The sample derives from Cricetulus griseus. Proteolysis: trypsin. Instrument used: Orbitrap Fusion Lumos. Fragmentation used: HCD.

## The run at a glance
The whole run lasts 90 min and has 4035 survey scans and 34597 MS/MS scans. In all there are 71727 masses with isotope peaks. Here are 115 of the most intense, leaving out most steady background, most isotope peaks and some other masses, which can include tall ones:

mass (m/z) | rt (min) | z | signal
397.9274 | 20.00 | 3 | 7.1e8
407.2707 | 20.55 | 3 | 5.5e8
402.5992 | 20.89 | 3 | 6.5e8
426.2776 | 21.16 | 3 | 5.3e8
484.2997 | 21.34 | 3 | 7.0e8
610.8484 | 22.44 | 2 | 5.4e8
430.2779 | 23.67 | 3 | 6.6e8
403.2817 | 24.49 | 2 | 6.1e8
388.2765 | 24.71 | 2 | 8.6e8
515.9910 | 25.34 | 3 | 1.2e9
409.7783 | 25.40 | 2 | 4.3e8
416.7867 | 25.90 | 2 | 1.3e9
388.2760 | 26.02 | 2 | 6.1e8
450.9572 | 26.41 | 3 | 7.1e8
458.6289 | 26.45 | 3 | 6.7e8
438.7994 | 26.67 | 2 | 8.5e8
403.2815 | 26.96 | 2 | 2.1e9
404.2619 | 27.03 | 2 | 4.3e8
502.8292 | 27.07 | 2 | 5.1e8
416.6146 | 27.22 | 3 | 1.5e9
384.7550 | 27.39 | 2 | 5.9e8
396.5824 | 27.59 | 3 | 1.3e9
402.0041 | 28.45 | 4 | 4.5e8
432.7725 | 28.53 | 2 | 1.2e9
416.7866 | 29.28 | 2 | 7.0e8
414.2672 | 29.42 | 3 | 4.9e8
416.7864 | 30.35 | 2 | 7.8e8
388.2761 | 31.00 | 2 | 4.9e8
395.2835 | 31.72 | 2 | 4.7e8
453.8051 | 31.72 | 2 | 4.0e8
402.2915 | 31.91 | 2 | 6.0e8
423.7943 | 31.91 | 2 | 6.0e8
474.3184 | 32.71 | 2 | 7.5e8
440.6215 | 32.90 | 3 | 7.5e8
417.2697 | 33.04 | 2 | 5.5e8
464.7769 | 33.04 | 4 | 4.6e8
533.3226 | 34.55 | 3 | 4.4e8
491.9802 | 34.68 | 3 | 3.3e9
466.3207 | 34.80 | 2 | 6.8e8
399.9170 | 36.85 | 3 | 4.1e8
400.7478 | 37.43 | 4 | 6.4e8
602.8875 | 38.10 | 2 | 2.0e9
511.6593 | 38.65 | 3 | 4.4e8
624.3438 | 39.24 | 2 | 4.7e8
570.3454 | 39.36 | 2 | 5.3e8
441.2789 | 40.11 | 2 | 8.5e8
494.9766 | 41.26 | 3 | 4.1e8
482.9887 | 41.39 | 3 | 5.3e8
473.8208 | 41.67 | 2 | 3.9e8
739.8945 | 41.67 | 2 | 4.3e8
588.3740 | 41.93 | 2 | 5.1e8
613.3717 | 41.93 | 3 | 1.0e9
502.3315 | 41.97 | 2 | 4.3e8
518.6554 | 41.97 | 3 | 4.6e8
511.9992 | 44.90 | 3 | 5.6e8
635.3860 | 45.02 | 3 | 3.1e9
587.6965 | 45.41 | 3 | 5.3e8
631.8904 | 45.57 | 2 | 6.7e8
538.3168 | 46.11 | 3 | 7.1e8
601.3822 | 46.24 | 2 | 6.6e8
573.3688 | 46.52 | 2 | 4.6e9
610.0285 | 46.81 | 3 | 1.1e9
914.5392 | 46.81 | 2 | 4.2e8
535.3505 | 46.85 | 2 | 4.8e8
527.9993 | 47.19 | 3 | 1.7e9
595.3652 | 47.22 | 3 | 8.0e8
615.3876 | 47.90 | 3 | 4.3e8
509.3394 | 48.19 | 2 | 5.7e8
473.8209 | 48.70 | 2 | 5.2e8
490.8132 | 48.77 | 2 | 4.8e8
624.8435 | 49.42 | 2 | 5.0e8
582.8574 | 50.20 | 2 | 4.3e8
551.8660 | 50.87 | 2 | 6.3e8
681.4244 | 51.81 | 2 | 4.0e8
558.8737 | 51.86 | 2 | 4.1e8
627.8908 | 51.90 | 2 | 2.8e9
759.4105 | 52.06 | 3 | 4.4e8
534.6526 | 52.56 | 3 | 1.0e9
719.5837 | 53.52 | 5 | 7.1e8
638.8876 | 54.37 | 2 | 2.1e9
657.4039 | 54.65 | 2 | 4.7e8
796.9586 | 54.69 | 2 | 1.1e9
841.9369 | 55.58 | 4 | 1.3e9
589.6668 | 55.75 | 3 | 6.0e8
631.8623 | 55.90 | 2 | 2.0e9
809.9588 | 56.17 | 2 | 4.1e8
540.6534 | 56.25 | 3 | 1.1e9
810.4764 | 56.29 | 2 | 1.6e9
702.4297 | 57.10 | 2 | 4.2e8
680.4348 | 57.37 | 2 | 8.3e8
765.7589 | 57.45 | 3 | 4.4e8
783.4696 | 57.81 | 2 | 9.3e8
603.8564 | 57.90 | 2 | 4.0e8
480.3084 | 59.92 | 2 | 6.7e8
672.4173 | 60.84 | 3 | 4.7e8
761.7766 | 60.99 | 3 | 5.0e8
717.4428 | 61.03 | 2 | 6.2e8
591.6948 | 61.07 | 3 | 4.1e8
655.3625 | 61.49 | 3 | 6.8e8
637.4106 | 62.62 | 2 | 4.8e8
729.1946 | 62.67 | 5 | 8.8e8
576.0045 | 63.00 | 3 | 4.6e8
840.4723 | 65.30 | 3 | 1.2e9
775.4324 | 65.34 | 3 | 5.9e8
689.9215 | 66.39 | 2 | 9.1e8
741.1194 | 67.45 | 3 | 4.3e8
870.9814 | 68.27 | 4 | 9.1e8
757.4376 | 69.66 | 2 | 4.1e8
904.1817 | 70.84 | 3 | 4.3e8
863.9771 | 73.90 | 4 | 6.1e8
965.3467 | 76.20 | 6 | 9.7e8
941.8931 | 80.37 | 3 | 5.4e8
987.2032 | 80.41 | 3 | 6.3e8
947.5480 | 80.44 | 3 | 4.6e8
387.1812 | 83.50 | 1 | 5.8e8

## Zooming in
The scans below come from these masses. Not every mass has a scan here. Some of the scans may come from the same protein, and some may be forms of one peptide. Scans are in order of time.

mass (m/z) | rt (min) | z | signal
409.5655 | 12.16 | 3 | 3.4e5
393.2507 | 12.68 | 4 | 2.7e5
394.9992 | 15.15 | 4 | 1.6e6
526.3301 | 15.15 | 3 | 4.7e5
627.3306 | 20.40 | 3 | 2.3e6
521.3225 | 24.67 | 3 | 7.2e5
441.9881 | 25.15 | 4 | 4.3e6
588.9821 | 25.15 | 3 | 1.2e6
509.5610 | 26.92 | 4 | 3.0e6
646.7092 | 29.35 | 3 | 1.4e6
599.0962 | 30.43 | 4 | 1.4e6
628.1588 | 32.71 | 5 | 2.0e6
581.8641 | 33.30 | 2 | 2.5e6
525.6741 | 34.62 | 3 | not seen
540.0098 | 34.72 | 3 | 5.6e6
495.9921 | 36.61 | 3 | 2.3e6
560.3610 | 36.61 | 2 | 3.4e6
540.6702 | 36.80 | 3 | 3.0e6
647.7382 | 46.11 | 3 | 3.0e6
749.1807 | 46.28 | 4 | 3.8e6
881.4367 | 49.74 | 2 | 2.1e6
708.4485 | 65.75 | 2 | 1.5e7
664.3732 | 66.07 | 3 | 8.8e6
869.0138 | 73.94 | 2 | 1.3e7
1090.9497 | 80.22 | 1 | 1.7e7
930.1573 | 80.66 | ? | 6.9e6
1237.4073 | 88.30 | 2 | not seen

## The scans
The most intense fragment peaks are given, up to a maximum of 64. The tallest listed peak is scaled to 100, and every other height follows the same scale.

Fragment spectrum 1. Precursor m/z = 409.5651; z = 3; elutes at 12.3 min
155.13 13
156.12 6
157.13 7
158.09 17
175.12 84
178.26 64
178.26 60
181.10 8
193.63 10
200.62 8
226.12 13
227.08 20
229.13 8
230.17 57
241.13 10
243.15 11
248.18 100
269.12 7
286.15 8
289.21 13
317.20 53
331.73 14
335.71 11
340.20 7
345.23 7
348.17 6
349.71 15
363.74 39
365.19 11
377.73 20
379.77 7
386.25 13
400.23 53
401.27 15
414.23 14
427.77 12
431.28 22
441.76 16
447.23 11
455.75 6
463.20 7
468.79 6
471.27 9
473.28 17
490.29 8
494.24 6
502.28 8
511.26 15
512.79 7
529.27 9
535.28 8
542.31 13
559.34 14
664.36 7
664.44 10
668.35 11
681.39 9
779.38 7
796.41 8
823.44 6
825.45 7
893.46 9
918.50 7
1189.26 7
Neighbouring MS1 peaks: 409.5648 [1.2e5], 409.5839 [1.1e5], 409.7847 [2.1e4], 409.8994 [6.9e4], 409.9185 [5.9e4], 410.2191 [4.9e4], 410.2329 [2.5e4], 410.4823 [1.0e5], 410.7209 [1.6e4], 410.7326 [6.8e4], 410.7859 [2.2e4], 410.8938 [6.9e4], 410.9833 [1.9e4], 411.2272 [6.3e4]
Possible identities:
1. [TMT6plex]-SPQREPQR [98%]
Source protein: non-specific serine/threonine protein kinase (Pak4, A0A8C2QJA4)
Peak identities:
y1	175.12
whole tag	230.17
y3	400.23
b1	317.20
y1-NH3	158.09
b4 2+	349.71
y4-H2O	511.26
b5 2+	414.23
b3	542.31
a1	289.21
y7-NH3 2+	447.23
y5-NH3	668.35
y4	529.27
y7-NH3	893.46
b4-NH3	681.39
y2-NH3	286.15
y6-NH3	796.41
y5 3+	229.13
y3 2+	200.62
y7 2+	455.75

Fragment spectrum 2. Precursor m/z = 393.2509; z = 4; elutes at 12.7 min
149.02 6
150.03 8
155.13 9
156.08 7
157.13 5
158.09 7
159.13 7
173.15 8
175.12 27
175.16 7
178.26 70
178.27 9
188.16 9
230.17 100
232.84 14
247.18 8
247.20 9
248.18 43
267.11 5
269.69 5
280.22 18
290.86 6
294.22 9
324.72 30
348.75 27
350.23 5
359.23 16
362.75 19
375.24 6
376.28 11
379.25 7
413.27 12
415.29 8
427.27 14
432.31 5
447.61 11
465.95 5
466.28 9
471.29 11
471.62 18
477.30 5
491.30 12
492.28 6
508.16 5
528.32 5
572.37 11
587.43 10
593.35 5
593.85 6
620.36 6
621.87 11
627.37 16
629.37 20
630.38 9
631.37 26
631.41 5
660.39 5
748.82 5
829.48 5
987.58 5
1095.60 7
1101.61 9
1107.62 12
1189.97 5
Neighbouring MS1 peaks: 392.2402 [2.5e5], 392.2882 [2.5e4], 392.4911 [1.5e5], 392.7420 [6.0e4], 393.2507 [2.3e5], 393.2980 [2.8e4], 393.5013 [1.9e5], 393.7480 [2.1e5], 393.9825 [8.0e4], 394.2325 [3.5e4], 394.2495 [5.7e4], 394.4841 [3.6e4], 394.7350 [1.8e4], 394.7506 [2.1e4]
Possible identities:
1. [TMT6plex]-K[TMT6plex]HEQGK[TMT6plex]R [75%]
Source protein: Replication factor C subunit 1 (Rfc1, A0A9J7F3Q5), if the peptide is right
Peak identities:
whole tag	230.17
y1	175.12
b2 2+	362.75
y4 2+	359.23
b3 2+	427.27
b4 2+	491.30
y3-NH3	572.37
b1	587.43
b1 2+	294.22
y1-NH3	158.09
y6 2+	492.28
y5-NH3	829.48

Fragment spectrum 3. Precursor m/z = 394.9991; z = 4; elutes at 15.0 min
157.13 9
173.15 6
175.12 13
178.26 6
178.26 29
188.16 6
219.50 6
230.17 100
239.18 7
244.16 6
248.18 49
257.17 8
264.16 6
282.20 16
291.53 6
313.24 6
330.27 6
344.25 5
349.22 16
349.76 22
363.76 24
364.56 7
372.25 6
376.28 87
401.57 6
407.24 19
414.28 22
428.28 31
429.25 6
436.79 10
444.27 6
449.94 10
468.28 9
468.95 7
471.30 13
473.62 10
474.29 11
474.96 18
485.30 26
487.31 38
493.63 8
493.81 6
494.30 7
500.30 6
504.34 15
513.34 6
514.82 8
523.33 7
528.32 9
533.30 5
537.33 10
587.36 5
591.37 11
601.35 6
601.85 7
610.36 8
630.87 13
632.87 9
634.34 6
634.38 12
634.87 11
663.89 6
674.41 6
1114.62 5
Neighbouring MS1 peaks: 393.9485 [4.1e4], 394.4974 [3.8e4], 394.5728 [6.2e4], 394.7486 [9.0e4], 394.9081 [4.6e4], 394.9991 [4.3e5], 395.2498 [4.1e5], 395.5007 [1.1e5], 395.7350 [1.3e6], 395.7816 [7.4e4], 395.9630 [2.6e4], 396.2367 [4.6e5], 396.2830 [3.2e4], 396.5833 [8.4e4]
Possible identities:
1. [TMT6plex]-RK[TMT6plex]ENSQK[TMT6plex] [95%]
Source protein: Replication factor C subunit 1 (Rfc1, A0A9J7F3Q5)
Peak identities:
whole tag	230.17
y1	376.28
y2-NH3	487.31
b3-NH3 2+	428.28
b4-NH3 2+	485.30
b2-NH3 2+	363.76
y2	504.34
y3	591.37
b5 2+	537.33
b3 2+	436.79
b5-H2O 2+	528.32
b6 2+ 13C	601.85
b6 2+	601.35
b3 3+	291.53
y2-NH3 2+	244.16
b4 2+	493.81
y6-H2O 2+	587.36

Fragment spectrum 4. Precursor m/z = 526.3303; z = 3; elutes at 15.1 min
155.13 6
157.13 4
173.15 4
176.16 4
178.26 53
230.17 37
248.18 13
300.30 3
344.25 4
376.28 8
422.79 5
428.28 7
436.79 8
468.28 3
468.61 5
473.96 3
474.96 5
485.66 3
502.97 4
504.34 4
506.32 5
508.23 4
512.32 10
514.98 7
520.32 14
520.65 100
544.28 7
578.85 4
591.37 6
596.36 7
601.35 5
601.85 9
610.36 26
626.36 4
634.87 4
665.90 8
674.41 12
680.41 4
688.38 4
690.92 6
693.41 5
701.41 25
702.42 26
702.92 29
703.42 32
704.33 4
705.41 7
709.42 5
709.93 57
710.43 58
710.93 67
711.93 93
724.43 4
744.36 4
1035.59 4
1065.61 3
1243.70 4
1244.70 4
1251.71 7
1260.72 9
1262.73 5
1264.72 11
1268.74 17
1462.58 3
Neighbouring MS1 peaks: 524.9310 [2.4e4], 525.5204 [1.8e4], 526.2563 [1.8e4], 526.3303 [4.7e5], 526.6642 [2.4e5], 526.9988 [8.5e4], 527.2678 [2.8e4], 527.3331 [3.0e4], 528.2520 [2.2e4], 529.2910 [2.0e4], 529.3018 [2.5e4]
The same neutral mass as scan 3, at another charge and at about the same time. Shared peaks include that scan's b3 2+, b6 2+, y1, y2 and y3.
Possible identities:
1. [TMT6plex]-RK[TMT6plex]ENSQK[TMT6plex] [98%]
Source protein: Replication factor C subunit 1 (Rfc1, A0A9J7F3Q5)
Peak identities:
p-NH3 3+	520.65
whole tag	230.17
p-H2O 3+	520.32
y1	376.28
b3 2+	436.79
b3-NH3 2+	428.28
y6 2+	596.36
y4	705.41
y3	591.37
b6 2+	601.35
y2	504.34
y4-NH3	688.38

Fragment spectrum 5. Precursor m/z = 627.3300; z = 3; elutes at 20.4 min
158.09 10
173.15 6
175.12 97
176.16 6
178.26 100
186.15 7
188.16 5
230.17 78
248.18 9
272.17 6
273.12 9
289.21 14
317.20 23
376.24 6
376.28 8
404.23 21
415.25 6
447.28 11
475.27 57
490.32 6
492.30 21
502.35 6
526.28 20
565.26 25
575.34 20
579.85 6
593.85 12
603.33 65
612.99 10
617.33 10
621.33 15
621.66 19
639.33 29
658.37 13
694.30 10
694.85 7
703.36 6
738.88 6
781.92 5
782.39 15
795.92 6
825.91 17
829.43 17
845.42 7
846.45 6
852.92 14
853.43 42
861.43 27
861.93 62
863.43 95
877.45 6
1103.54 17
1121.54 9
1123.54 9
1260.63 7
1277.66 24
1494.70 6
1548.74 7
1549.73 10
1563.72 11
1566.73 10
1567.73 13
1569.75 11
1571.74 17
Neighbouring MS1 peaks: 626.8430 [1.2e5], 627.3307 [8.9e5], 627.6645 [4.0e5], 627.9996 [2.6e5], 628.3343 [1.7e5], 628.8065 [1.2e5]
Possible identities:
1. [TMT6plex]-SSAQPEK[TMT6plex]ESTSDR [99%]
Source protein: E3 ubiquitin-protein ligase RBBP6 (Rbbp6, A0A9J7FVJ3)
Peak identities:
y1	175.12
whole tag	230.17
b4	603.33
b3	475.27
b12 2+	853.43
y9 2+	639.33
y5	565.26
y9	1277.66
b1	317.20
b2	404.23
a4	575.34
y7 2+	526.28
p-NH3 3+	621.66
b6	829.43
p-H2O 3+	621.33
y12 2+	782.39
a1	289.21
b8 2+	658.37
b7 2+	593.85
a3	447.28
y1-NH3	158.09
y6	694.30
y2-NH3	273.12
y10-NH3 2+	694.85
y9-NH3	1260.63
y11 2+	738.88
y10 2+	703.36
b11 2+	795.92
a2	376.24

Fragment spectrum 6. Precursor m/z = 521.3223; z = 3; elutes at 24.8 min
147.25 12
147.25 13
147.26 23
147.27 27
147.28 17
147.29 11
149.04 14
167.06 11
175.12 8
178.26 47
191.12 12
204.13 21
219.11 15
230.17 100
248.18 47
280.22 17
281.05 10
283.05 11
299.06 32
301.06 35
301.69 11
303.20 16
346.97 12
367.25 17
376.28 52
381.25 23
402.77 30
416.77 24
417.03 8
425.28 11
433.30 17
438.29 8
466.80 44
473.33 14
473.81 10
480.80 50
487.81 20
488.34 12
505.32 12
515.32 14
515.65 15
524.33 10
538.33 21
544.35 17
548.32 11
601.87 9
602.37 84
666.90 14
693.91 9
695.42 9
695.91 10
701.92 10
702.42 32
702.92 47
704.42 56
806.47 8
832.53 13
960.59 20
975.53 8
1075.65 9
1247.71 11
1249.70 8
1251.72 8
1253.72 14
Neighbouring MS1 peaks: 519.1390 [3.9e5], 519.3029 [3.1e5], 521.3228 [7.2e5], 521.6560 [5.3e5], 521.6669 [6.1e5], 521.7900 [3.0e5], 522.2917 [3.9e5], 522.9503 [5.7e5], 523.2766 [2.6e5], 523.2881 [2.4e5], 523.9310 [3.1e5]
Possible identities:
1. [TMT6plex]-K[TMT6plex]SSAQPEK[TMT6plex] [99%]
Source protein: E3 ubiquitin-protein ligase RBBP6 (Rbbp6, A0A9J7FVJ3)
Peak identities:
whole tag	230.17
y3	602.37
y1	376.28
b5 2+	480.80
b4 2+	416.77
b3 2+	381.25
b5	960.59
p-NH3 3+	515.65
p-H2O 3+	515.32
b4	832.53
y2	505.32
y3 2+	301.69
y7	975.53

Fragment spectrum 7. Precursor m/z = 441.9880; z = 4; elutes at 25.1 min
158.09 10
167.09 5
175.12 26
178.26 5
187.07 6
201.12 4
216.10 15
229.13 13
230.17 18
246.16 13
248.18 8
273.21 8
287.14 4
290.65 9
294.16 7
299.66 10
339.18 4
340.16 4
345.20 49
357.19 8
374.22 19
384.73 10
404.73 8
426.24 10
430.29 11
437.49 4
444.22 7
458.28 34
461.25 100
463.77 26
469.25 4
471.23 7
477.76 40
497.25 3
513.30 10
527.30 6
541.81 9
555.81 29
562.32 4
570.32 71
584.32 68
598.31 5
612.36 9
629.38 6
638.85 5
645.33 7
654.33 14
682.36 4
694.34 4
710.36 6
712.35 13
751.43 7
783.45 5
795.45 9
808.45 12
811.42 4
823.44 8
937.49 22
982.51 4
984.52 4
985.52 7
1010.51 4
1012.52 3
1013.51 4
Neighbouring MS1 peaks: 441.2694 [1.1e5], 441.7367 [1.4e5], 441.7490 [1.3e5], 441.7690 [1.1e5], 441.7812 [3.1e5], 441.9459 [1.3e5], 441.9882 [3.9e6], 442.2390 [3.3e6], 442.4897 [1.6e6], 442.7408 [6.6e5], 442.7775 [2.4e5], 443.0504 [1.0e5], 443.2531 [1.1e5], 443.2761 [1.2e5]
Possible identities:
1. [TMT6plex]-DLPGRGEVGGHSQAR [99%]
Source protein: 182 kDa tankyrase-1-binding protein (Tnks1bp1, A0A9J7JM77)
Peak identities:
y4	461.25
b10 2+	584.32
b1	345.20
b7 2+	477.76
b2	458.28
b9 2+	555.81
y1	175.12
b7-NH3	937.49
y3	374.22
whole tag	230.17
internal-SQ	216.10
y13 2+	654.33
y2	246.16
y2-NH3	229.13
y7	712.35
b6-NH3	808.45
a2	430.29
y1-NH3	158.09
b5 2+	384.73
y5 2+	299.66
b4	612.36
y5-H2O 2+	290.65
b6-NH3 2+	404.73
y3-NH3	357.19
y13-H2O 2+	645.33
y4-NH3	444.22
b5-NH3	751.43
b8 2+	527.30
internal-GE	187.07
y5	598.31
b7-NH3 2+	469.25
internal-SQA	287.14
y7-H2O	694.34
p-H2O 4+	437.49
y8	811.42
internal-PGRGE	497.25

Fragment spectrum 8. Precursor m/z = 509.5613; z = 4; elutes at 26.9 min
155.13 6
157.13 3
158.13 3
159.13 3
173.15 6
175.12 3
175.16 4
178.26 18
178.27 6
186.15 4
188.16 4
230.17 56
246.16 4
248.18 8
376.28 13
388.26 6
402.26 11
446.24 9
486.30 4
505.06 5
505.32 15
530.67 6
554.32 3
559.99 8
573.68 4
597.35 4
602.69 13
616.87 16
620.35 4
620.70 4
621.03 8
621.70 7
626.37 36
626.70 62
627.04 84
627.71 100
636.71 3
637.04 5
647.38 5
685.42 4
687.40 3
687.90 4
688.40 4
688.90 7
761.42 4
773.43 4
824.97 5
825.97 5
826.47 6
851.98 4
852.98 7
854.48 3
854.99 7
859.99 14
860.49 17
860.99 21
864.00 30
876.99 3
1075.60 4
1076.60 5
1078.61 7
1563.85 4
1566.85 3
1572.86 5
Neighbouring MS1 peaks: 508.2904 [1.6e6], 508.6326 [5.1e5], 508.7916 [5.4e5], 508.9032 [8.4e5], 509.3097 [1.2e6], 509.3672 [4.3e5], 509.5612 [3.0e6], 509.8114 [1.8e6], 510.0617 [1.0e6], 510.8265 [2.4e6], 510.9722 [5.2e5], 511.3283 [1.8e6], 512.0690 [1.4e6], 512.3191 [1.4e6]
Possible identities:
1. [TMT6plex]-SEK[TMT6plex]PASK[TMT6plex]DEK[TMT6plex] [90%]
Source protein: E3 ubiquitin-protein ligase RBBP6 (Rbbp6, A0A9J7FVJ3)
Peak identities:
whole tag	230.17
y7 2+	616.87
y2	505.32
y1	376.28
b3 2+	402.26
b2	446.24
y8 3+	530.67
p-H2O 4+	505.06
b5 2+	486.30
y3	620.35
y9 3+	573.68

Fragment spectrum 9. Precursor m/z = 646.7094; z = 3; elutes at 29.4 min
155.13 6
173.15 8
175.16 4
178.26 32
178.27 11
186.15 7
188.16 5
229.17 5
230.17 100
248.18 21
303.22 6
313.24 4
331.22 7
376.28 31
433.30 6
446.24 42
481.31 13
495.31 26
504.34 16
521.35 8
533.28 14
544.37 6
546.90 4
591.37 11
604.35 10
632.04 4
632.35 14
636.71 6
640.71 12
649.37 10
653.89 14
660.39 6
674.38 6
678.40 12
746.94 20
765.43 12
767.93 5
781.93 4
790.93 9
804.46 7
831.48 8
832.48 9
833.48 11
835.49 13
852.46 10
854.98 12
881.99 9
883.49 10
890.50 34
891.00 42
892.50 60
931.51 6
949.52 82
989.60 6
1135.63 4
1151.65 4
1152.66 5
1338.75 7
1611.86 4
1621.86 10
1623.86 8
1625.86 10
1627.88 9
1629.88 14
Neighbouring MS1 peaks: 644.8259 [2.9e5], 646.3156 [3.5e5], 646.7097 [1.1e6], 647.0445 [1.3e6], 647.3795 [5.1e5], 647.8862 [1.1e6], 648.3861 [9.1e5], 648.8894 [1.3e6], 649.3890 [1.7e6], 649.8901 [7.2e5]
Possible identities:
1. [TMT6plex]-TDSVK[TMT6plex]PSSSSQK[TMT6plex] [99%]
Source protein: E3 ubiquitin-protein ligase RBBP6 (Rbbp6, A0A9J7FVJ3)
Peak identities:
whole tag	230.17
y7	949.52
b2	446.24
y1	376.28
b5 2+	495.31
y10 2+	746.94
y2	504.34
b4	632.35
y8 2+	653.89
b3	533.28
p-H2O 3+	640.71
y4	678.40
y5	765.43
y3	591.37
a4	604.35
y6	852.46
y11 2+	804.46
b1	331.22
a1	303.22
b5	989.60
internal-SVK[TMT6plex]	544.37
b9 2+	674.38
y7-H2O	931.51
y4-H2O	660.39
b11 2+	781.93

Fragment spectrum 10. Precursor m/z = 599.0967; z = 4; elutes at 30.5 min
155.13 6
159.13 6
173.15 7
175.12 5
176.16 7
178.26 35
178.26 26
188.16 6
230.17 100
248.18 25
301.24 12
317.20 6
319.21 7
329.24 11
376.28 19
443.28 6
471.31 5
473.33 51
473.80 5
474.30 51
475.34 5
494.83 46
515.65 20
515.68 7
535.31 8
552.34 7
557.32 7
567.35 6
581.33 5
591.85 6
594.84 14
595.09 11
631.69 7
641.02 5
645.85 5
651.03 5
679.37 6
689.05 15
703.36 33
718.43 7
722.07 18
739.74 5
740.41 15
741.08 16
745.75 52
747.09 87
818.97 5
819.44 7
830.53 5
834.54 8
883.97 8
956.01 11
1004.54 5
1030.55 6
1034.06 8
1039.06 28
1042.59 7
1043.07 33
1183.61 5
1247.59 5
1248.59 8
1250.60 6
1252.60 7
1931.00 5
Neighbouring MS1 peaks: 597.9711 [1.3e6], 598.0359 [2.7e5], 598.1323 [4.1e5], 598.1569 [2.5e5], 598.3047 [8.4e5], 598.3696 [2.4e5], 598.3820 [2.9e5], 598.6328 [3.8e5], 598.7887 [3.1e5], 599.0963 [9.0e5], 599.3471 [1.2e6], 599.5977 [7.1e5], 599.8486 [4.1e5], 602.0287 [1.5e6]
Possible identities:
1. [TMT6plex]-VNNSC[Carbamidomethyl]K[TMT6plex]EDASK[TMT6plex]PK[TMT6plex] [99%]
Source protein: Replication factor C subunit 1 (Rfc1, A0A9J7F3Q5)
Peak identities:
whole tag	230.17
y2	473.33
y5 2+	494.83
b8 2+	703.36
y1	376.28
y12 3+	689.05
p-NH3 4+	594.84
a1	301.24
b1	329.24
p-NH3 4+ 13C	595.09
y6 2+	552.34
b3	557.32
b2	443.28
y11 3+	651.03
b11 3+	641.02
b7 2+	645.85
b6 2+	581.33

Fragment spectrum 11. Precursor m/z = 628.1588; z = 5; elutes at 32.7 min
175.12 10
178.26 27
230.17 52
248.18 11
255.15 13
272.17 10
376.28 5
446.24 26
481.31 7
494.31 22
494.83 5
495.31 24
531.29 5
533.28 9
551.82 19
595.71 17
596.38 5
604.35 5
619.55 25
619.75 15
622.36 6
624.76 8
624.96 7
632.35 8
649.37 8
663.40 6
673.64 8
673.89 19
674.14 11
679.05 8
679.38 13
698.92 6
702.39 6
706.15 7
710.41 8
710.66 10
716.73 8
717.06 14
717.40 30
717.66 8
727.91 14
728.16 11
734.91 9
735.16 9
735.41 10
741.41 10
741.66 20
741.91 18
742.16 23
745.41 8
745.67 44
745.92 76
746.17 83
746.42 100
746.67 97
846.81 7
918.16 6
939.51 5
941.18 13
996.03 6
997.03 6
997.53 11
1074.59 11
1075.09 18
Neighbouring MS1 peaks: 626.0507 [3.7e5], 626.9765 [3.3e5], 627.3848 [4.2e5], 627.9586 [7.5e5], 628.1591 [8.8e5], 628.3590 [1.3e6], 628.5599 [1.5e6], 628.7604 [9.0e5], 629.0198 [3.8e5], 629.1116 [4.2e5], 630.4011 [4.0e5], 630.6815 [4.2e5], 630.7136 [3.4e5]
Relative to scan 9, the neutral mass is about 1198.65 Da heavier. The peaks in common include scan 9's b2, b3, b4 and b5 2+.
Possible identities:
1. [TMT6plex]-TDSVK[TMT6plex]PSSSSQK[TMT6plex]DDK[TMT6plex]VTGTPR [90%]
Source protein: E3 ubiquitin-protein ligase RBBP6 (Rbbp6, A0A9J7FVJ3)
Peak identities:
whole tag	230.17
b14 3+	717.40
b2	446.24
b5 2+	495.31
y7 2+	494.31
y8 2+	551.82
y16 2+ 13C	1075.09
y16 3+ 13C	717.06
b13 3+ 13C	679.38
y2-NH3	255.15
y16 2+	1074.59
y1	175.12
y2	272.17
b3	533.28
y16 3+	716.73
b13 3+	679.05
b4	632.35
p-NH3 5+	624.76
p-NH3 5+ 13C	624.96
a4	604.35
y5	531.29

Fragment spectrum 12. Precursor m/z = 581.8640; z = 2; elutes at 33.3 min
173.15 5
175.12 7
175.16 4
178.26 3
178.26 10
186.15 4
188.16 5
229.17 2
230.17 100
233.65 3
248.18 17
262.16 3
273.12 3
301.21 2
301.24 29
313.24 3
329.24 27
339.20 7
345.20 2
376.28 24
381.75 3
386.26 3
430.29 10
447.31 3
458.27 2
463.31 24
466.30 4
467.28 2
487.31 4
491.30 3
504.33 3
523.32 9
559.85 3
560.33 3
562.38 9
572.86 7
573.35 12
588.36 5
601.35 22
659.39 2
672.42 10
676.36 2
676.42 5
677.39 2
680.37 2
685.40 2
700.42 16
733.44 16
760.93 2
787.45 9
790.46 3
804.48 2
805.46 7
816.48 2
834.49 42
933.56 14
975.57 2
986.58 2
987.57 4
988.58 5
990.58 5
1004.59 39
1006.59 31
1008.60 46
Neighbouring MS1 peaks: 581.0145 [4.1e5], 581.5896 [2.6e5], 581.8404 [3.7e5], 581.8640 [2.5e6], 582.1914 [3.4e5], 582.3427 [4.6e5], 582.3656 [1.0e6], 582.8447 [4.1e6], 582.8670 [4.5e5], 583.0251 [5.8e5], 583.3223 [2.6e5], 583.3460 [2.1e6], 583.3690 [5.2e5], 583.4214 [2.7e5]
Possible identities:
1. [TMT6plex]-VTGNVSK[TMT6plex] [99%]
Source protein: Replication factor C subunit 1 (Rfc1, A0A9J7F3Q5)
Peak identities:
whole tag	230.17
y6	834.49
a1	301.24
b1	329.24
y2	463.31
y1	376.28
b4	601.35
b5	700.42
y5	733.44
p-NH3 2+	573.35
a5	672.42
b2	430.29
y3	562.38
b6	787.45
p-H2O 2+	572.86
y4	676.42
b3	487.31
internal-TGN	273.12
y6-H2O	816.48
y4-NH3	659.39

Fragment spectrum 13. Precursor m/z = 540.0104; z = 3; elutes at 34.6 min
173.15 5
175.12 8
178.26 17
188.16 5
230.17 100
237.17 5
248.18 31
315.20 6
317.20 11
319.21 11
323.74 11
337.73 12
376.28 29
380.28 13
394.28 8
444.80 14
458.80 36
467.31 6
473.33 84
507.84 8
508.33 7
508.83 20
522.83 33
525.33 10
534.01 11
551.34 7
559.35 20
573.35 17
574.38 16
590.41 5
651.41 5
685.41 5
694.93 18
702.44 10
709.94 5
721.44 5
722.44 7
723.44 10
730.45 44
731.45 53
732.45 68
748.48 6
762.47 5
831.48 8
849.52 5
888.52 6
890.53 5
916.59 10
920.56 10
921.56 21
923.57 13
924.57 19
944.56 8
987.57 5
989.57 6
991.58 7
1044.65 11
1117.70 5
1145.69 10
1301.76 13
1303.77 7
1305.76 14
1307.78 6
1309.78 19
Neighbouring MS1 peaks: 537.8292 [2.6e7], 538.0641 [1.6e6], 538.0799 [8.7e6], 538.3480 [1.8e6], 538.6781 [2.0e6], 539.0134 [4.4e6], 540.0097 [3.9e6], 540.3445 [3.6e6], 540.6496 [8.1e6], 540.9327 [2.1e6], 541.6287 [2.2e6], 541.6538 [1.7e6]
Possible identities:
1. [TMT6plex]-SK[TMT6plex]LEQTPK[TMT6plex] [99%]
Source protein: Replication factor C subunit 1 (Rfc1, A0A9J7F3Q5)
Peak identities:
whole tag	230.17
y2	473.33
b4 2+	458.80
b5 2+	522.83
y1	376.28
b6 2+	573.35
y3	574.38
b2 2+	337.73
b5	1044.65
b1	317.20
p-H2O 3+	534.01
b6	1145.69
y4	702.44
b4	916.59
y5	831.48
b3 2+	394.28
y6	944.56
y4-NH3	685.41
a6	1117.70
y2 2+	237.17
y7 2+	651.41

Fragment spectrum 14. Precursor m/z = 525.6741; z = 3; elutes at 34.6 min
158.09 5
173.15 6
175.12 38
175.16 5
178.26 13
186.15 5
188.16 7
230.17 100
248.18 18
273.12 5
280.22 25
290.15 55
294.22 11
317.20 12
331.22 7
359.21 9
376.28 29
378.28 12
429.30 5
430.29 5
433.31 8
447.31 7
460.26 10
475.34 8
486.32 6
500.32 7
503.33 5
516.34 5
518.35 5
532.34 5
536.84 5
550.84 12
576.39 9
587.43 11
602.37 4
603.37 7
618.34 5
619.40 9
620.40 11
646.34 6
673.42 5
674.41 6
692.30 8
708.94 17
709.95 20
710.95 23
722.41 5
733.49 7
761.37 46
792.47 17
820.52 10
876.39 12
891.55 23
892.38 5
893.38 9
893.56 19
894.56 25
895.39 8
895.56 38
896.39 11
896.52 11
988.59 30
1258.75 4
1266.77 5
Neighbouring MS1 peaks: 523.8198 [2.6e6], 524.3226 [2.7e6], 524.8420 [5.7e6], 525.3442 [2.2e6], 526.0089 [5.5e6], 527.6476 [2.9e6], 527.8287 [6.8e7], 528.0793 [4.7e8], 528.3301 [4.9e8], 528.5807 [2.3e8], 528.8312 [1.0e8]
Possible identities:
1. [TMT6plex]-K[TMT6plex]PVSETVK[TMT6plex] [99%]
Source protein: Replication factor C subunit 1 (Rfc1, A0A9J7F3Q5)
Peak identities:
whole tag	230.17
y7	988.59
y1	376.28
y5	792.47
b6 2+	550.84
b1 2+	294.22
b1	587.43
y3	576.39
y2	475.34
b5 2+	500.32

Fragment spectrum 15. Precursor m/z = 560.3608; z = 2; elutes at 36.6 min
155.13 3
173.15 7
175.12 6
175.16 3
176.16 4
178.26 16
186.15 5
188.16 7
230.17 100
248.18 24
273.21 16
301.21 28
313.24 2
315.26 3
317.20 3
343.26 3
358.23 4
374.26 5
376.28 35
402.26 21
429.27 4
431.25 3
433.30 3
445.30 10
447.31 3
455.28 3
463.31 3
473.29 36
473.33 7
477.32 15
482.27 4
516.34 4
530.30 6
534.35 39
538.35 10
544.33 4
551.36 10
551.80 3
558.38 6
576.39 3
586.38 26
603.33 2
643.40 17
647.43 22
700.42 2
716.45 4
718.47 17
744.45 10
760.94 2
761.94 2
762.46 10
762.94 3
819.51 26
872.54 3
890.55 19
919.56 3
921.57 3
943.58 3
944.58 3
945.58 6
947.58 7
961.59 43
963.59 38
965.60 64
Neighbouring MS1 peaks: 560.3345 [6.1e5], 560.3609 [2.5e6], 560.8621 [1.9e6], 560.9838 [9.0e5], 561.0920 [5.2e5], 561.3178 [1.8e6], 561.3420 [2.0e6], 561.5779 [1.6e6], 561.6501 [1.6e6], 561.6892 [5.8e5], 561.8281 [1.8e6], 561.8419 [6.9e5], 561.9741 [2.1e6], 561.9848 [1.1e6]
Possible identities:
1. [TMT6plex]-ATALGTK[TMT6plex] [99%]
Source protein: Replication factor C subunit 1 (Rfc1, A0A9J7F3Q5)
Peak identities:
whole tag	230.17
y3	534.35
b3	473.29
y1	376.28
b1	301.21
b4	586.38
y6	819.51
y4	647.43
b2	402.26
b5	643.40
y5	718.47
a1	273.21
y2	477.32
b6	744.45
a3	445.30
p-H2O 2+	551.36
a4	558.38
a2	374.26
y3-H2O	516.34
a6	716.45
b3-H2O	455.28

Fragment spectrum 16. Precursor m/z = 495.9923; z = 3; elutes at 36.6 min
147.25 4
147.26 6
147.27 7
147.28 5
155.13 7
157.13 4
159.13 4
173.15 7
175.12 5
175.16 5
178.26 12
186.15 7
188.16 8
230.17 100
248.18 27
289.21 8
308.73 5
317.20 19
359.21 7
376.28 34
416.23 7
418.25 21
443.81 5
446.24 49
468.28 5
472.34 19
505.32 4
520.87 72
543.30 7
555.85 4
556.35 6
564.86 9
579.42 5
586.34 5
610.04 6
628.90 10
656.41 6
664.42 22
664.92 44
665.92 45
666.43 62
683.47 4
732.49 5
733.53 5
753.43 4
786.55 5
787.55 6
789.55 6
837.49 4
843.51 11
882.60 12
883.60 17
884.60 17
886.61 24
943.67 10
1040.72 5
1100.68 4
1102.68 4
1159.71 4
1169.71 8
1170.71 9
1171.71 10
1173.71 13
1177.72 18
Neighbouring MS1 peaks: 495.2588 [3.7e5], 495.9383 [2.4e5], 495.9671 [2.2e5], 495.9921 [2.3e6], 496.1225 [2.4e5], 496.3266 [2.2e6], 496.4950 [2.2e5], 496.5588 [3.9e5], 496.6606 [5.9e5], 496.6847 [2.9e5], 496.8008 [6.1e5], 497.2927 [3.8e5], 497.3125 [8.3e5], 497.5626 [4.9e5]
Possible identities:
1. [TMT6plex]-SEPPLK[TMT6plex]K[TMT6plex] [95%]
Source protein: E3 ubiquitin-protein ligase RBBP6 (Rbbp6, A0A9J7FVJ3)
Peak identities:
whole tag	230.17
y5 2+	520.87
b2	446.24
y1	376.28
a2	418.25
y4 2+	472.34
b1	317.20
y4	943.67
a1	289.21
b3	543.30
y5	1040.72
y2	733.53
b5	753.43
b6 2+	555.85

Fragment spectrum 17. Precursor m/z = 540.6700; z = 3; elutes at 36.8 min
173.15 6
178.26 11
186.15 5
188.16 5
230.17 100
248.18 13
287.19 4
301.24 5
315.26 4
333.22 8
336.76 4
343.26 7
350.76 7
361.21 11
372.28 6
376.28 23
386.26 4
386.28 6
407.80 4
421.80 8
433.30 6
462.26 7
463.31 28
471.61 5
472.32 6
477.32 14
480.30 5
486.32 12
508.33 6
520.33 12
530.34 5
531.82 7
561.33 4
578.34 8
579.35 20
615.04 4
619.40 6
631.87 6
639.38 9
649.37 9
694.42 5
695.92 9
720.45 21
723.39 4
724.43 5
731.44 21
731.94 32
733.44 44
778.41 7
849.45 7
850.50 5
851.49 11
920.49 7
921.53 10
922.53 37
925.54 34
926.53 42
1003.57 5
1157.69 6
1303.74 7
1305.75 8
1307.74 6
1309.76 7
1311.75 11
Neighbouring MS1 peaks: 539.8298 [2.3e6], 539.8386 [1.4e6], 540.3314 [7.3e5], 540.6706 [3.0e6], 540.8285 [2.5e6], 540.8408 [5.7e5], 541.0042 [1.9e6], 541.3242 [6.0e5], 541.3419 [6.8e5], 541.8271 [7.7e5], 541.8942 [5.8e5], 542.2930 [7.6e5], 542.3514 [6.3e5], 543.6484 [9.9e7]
Possible identities:
1. [TMT6plex]-LK[TMT6plex]AAEADSK[TMT6plex] [99%]
Source protein: Metastasis-associated gene family, member 2 (Mta2, A0A061I8L9)
Peak identities:
whole tag	230.17
y2	463.31
y1	376.28
b7 2+	579.35
b5 2+	486.32
y4	649.37
y8 2+	639.38
y3	578.34
b4 2+	421.80
b2 2+	350.76
y6	849.45
y7	920.49
b1	343.26
y5	778.41
b3 2+	386.28
b7	1157.69
a1	315.26

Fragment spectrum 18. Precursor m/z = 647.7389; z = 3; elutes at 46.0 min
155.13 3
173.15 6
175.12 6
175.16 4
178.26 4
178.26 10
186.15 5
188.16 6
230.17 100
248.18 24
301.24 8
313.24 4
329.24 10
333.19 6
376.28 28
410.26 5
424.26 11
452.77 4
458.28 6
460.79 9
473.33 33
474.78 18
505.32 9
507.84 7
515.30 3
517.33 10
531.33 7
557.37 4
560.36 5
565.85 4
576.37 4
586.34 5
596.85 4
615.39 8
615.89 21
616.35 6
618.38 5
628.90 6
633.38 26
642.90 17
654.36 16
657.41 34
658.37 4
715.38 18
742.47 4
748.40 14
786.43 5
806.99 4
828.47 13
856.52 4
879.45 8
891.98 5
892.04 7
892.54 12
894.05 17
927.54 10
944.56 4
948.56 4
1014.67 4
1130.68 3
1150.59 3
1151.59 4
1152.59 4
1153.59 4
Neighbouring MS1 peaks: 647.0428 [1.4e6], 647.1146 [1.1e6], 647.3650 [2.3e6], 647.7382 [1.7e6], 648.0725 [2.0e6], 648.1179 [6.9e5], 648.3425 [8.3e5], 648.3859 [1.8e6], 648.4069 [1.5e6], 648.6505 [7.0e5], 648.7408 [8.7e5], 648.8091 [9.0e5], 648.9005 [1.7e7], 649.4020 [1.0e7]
Possible identities:
1. [TMT6plex]-VEGAEIVK[TMT6plex]PSPK[TMT6plex] [99%]
Source protein: E3 ubiquitin-protein ligase RBBP6 (Rbbp6, A0A9J7FVJ3)
Peak identities:
whole tag	230.17
y4	657.41
y2	473.33
y1	376.28
b5	715.38
b8 2+	642.90
b6	828.47
b7	927.54
b1	329.24
a1	301.24
y5 2+	507.84
b2	458.28
y3	560.36
b4	586.34
y11 2+	806.99
y5	1014.67
y10 2+	742.47
y6 2+	557.37
b3	515.30

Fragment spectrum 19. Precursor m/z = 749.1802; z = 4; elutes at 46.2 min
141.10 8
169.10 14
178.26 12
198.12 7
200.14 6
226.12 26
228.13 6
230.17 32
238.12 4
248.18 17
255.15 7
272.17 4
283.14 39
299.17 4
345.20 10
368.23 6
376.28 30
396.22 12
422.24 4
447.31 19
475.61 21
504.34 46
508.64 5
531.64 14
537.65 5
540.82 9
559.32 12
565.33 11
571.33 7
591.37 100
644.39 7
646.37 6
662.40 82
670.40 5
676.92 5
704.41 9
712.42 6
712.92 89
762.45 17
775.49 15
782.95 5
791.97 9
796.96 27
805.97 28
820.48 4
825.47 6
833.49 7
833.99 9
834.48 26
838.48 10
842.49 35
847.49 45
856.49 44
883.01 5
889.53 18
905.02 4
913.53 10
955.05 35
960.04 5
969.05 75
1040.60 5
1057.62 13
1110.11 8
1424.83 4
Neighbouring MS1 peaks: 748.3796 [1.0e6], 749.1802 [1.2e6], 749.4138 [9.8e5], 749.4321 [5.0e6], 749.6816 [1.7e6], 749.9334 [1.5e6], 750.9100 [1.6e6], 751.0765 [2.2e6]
Possible identities:
1. [TMT6plex]-DK[TMT6plex]RPLSGPDVSTPQPANLASGAK[TMT6plex] [99%]
Source protein: non-specific serine/threonine protein kinase (Pak4, A0A8C2QJA4)
Peak identities:
y4	591.37
b9 2+	712.92
y5	662.40
b14 2+	969.05
y3	504.34
b12-H2O 2+	847.49
b12 2+	856.49
internal-PAN	283.14
whole tag	230.17
y1	376.28
b11 2+	805.97
b11-H2O 2+	796.96
internal-PQ	226.12
b9 3+	475.61
y2	447.31
y7	889.53
b10 2+	762.45
y6	775.49
internal-PA	169.10
y9	1057.62
internal-PANL	396.22
b1	345.20
b9-NH3 2+	704.41
internal-PA-CO	141.10
b17 2+	1110.11
internal-PQ-CO	198.12
y5-H2O	644.39
b12 3+	571.33
internal-NL	228.13
b14 3+	646.37
internal-NL-CO	200.14
b14-H2O 2+	960.04
y9-NH3	1040.60
b10 3+	508.64
b11 3+	537.65
b13 2+	905.02
internal-ANL	299.17
b9	1424.83

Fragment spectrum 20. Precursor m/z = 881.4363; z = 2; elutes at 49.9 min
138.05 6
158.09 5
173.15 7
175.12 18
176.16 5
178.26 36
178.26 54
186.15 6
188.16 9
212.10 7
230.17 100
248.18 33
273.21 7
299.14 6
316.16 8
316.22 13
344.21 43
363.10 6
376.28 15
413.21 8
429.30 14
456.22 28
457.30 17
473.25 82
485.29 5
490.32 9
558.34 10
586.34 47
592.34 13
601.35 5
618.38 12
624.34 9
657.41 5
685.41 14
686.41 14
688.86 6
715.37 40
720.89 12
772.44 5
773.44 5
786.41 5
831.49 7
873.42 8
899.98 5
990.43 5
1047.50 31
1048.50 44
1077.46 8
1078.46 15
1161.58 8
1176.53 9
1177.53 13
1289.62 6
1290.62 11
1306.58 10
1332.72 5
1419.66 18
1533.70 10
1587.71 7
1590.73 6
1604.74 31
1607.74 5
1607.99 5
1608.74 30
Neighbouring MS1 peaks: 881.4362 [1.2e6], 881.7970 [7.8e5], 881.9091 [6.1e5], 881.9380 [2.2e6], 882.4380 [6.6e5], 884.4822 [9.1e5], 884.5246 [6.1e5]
Possible identities:
1. [TMT6plex]-NLEVSC[Carbamidomethyl]DLEPGGSR [99%]
Source protein: 182 kDa tankyrase-1-binding protein (Tnks1bp1, A0A9J7JM77)
Peak identities:
whole tag	230.17
y5	473.25
b3	586.34
b1	344.21
y7	715.37
b7	1047.50
y5-NH3	456.22
y1	175.12
b2	457.30
b4	685.41
a2	429.30
a1	316.22
a3	558.34
y11	1176.53
y10	1077.46
internal-PGG	212.10
b9	1289.62
internal-PGGS	299.14
internal-SC[Carbamidomethyl]D	363.10
a4	657.41
y9	990.43
y1-NH3	158.09
b5	772.44

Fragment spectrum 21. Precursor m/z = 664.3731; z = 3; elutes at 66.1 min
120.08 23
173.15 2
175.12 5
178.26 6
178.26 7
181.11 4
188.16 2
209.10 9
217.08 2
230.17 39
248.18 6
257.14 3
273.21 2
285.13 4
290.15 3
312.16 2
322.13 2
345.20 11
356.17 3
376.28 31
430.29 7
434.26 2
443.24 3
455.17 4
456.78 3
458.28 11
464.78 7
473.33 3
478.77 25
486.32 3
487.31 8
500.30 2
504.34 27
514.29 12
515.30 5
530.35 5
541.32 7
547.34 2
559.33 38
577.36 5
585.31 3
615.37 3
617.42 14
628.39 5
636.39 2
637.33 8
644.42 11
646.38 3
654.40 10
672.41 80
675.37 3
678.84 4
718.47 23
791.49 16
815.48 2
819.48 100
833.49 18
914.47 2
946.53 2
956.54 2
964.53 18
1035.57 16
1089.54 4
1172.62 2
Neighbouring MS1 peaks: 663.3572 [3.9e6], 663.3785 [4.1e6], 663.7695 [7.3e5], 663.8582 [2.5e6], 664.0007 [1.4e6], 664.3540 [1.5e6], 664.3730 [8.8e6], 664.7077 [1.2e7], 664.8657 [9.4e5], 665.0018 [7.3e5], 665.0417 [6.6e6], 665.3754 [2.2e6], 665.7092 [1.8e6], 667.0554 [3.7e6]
Possible identities:
1. [TMT6plex]-DITLFHAMDTLQK[TMT6plex] [99%]
Source protein: Metastasis-associated gene family, member 2 (Mta2, A0A061I8L9)
Peak identities:
b5	819.48
b4	672.41
whole tag	230.17
b3	559.33
y1	376.28
y2	504.34
b6 2+	478.77
y4	718.47
F immonium	120.08
y6	964.53
y5	833.49
a5	791.49
y7	1035.57
y3	617.42
b7 2+	514.29
b1	345.20
a4	644.42
b2	458.28
b4-H2O	654.40
internal-HA	209.10
y2-NH3	487.31
b9 2+	637.33
b3-H2O	541.32
a2	430.29
internal-HA-CO	181.11
internal-FH	285.13
b10-H2O 2+	678.84
internal-HAMD	455.17
internal-FH-CO	257.14
y2-H2O	486.32
internal-FHA	356.17
b6	956.54
internal-DT	217.08
y5-H2O	815.48
y6-H2O	946.53

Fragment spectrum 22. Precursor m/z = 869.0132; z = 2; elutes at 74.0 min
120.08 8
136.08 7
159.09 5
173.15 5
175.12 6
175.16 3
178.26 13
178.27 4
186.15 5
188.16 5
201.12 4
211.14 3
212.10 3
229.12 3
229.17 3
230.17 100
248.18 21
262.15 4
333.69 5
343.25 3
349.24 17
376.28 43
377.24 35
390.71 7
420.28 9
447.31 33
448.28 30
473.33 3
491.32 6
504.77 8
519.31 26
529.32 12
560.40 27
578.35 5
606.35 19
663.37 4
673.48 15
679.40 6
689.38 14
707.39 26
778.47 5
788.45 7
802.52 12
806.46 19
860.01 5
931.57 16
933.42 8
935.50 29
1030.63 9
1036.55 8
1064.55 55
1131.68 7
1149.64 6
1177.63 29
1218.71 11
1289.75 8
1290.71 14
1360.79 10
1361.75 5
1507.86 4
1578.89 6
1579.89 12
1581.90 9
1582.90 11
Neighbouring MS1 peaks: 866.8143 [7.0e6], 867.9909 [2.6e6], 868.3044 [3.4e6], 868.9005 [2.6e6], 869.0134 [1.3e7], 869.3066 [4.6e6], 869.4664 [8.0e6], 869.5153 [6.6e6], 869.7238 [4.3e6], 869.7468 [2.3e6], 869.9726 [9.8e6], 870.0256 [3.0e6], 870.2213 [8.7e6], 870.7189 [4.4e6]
Possible identities:
1. [TMT6plex]-FAASTVEEILAK[TMT6plex] [99%]
Source protein: 182 kDa tankyrase-1-binding protein (Tnks1bp1, A0A9J7JM77)
Peak identities:
whole tag	230.17
b8	1064.55
y1	376.28
b1	377.24
y2	447.31
b2	448.28
b7	935.50
b9	1177.63
y3	560.40
b5	707.39
b3	519.31
b4	606.35
b6	806.46
a1	349.24
y6	931.57
y4	673.48
b10	1290.71
b5-H2O	689.38
y5	802.52
y9	1218.71
y11	1360.79
y7	1030.63
a2	420.28
y10	1289.75
a8	1036.55
F immonium	120.08
b6-H2O	788.45
y8	1131.68
a9	1149.64
a5	679.40
a3	491.32
b11	1361.75
p-H2O 2+	860.01
a6	778.47
a4	578.35
internal-TV	201.12
internal-VE	229.12

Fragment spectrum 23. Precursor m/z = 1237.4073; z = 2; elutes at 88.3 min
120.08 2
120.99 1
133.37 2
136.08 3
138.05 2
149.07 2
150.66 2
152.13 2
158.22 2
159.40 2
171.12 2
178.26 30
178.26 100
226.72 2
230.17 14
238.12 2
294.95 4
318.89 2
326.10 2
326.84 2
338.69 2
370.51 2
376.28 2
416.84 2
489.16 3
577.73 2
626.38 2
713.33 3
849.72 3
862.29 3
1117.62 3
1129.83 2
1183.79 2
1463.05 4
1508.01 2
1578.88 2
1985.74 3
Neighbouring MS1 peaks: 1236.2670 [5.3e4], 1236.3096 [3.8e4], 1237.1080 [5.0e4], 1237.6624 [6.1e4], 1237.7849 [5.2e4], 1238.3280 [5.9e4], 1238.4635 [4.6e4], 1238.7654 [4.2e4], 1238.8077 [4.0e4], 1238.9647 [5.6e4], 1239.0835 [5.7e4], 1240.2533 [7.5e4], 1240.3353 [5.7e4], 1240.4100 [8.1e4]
Possible identities: no peptide assigned

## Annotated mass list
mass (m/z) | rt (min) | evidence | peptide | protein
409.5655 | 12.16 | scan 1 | [TMT6plex]-SPQREPQR | Pak4
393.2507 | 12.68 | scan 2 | [TMT6plex]-K[TMT6plex]HEQGK[TMT6plex]R (uncertain) | Rfc1, if the peptide is right
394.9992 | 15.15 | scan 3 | [TMT6plex]-RK[TMT6plex]ENSQK[TMT6plex] | Rfc1
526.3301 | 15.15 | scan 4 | [TMT6plex]-RK[TMT6plex]ENSQK[TMT6plex] | Rfc1
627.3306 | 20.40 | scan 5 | [TMT6plex]-SSAQPEK[TMT6plex]ESTSDR | Rbbp6
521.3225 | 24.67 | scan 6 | [TMT6plex]-K[TMT6plex]SSAQPEK[TMT6plex] | Rbbp6
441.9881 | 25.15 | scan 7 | [TMT6plex]-DLPGRGEVGGHSQAR | Tnks1bp1
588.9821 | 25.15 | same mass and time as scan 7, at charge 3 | [TMT6plex]-DLPGRGEVGGHSQAR | Tnks1bp1
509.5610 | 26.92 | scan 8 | [TMT6plex]-SEK[TMT6plex]PASK[TMT6plex]DEK[TMT6plex] | Rbbp6
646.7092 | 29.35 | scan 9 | [TMT6plex]-TDSVK[TMT6plex]PSSSSQK[TMT6plex] | Rbbp6
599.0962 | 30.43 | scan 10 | [TMT6plex]-VNNSC[Carbamidomethyl]K[TMT6plex]EDASK[TMT6plex]PK[TMT6plex] | Rfc1
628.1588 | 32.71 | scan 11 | [TMT6plex]-TDSVK[TMT6plex]PSSSSQK[TMT6plex]DDK[TMT6plex]VTGTPR | Rbbp6
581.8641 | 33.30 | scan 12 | [TMT6plex]-VTGNVSK[TMT6plex] | Rfc1
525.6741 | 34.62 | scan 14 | [TMT6plex]-K[TMT6plex]PVSETVK[TMT6plex] | Rfc1
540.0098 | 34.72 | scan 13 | [TMT6plex]-SK[TMT6plex]LEQTPK[TMT6plex] | Rfc1
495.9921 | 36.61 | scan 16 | [TMT6plex]-SEPPLK[TMT6plex]K[TMT6plex] | Rbbp6
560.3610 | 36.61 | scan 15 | [TMT6plex]-ATALGTK[TMT6plex] | Rfc1
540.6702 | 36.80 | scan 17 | [TMT6plex]-LK[TMT6plex]AAEADSK[TMT6plex] | Mta2
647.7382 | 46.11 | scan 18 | [TMT6plex]-VEGAEIVK[TMT6plex]PSPK[TMT6plex] | Rbbp6
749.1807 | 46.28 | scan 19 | [TMT6plex]-DK[TMT6plex]RPLSGPDVSTPQPANLASGAK[TMT6plex] | Pak4
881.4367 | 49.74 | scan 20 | [TMT6plex]-NLEVSC[Carbamidomethyl]DLEPGGSR | Tnks1bp1
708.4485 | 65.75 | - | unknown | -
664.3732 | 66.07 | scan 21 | [TMT6plex]-DITLFHAMDTLQK[TMT6plex] | Mta2
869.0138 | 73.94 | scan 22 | [TMT6plex]-FAASTVEEILAK[TMT6plex] | Tnks1bp1
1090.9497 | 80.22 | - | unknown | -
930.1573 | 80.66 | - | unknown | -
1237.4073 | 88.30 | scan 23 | unknown | -

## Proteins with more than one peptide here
- Scans 1 and 19: 2 peptides of non-specific serine/threonine protein kinase (Pak4, A0A8C2QJA4). These scans cover residues 174-196 and 288-295 of its 588 residues.
- Scans 3, 4, 10, 12, 13, 14 and 15: 6 peptides of Replication factor C subunit 1 (Rfc1, A0A9J7F3Q5). These scans cover residues 28-35, 58-70, 199-205, 448-454, 473-479 and 513-520 of its 1157 residues. Scan 2 may belong here too.
- Scans 5, 6, 8, 9, 11, 16 and 18: 7 peptides of E3 ubiquitin-protein ligase RBBP6 (Rbbp6, A0A9J7FVJ3). These scans cover residues 1055-1061, 1069-1089, 1120-1129, 1169-1180 and 1420-1433 of its 1790 residues.
- Scans 7, 20 and 22: 3 peptides of 182 kDa tankyrase-1-binding protein (Tnks1bp1, A0A9J7JM77). These scans cover residues 152-163, 1211-1225 and 1293-1306 of its 1701 residues.
- Scans 17 and 21: 2 peptides of Metastasis-associated gene family, member 2 (Mta2, A0A061I8L9). These scans cover residues 228-240 and 322-330 of its 668 residues.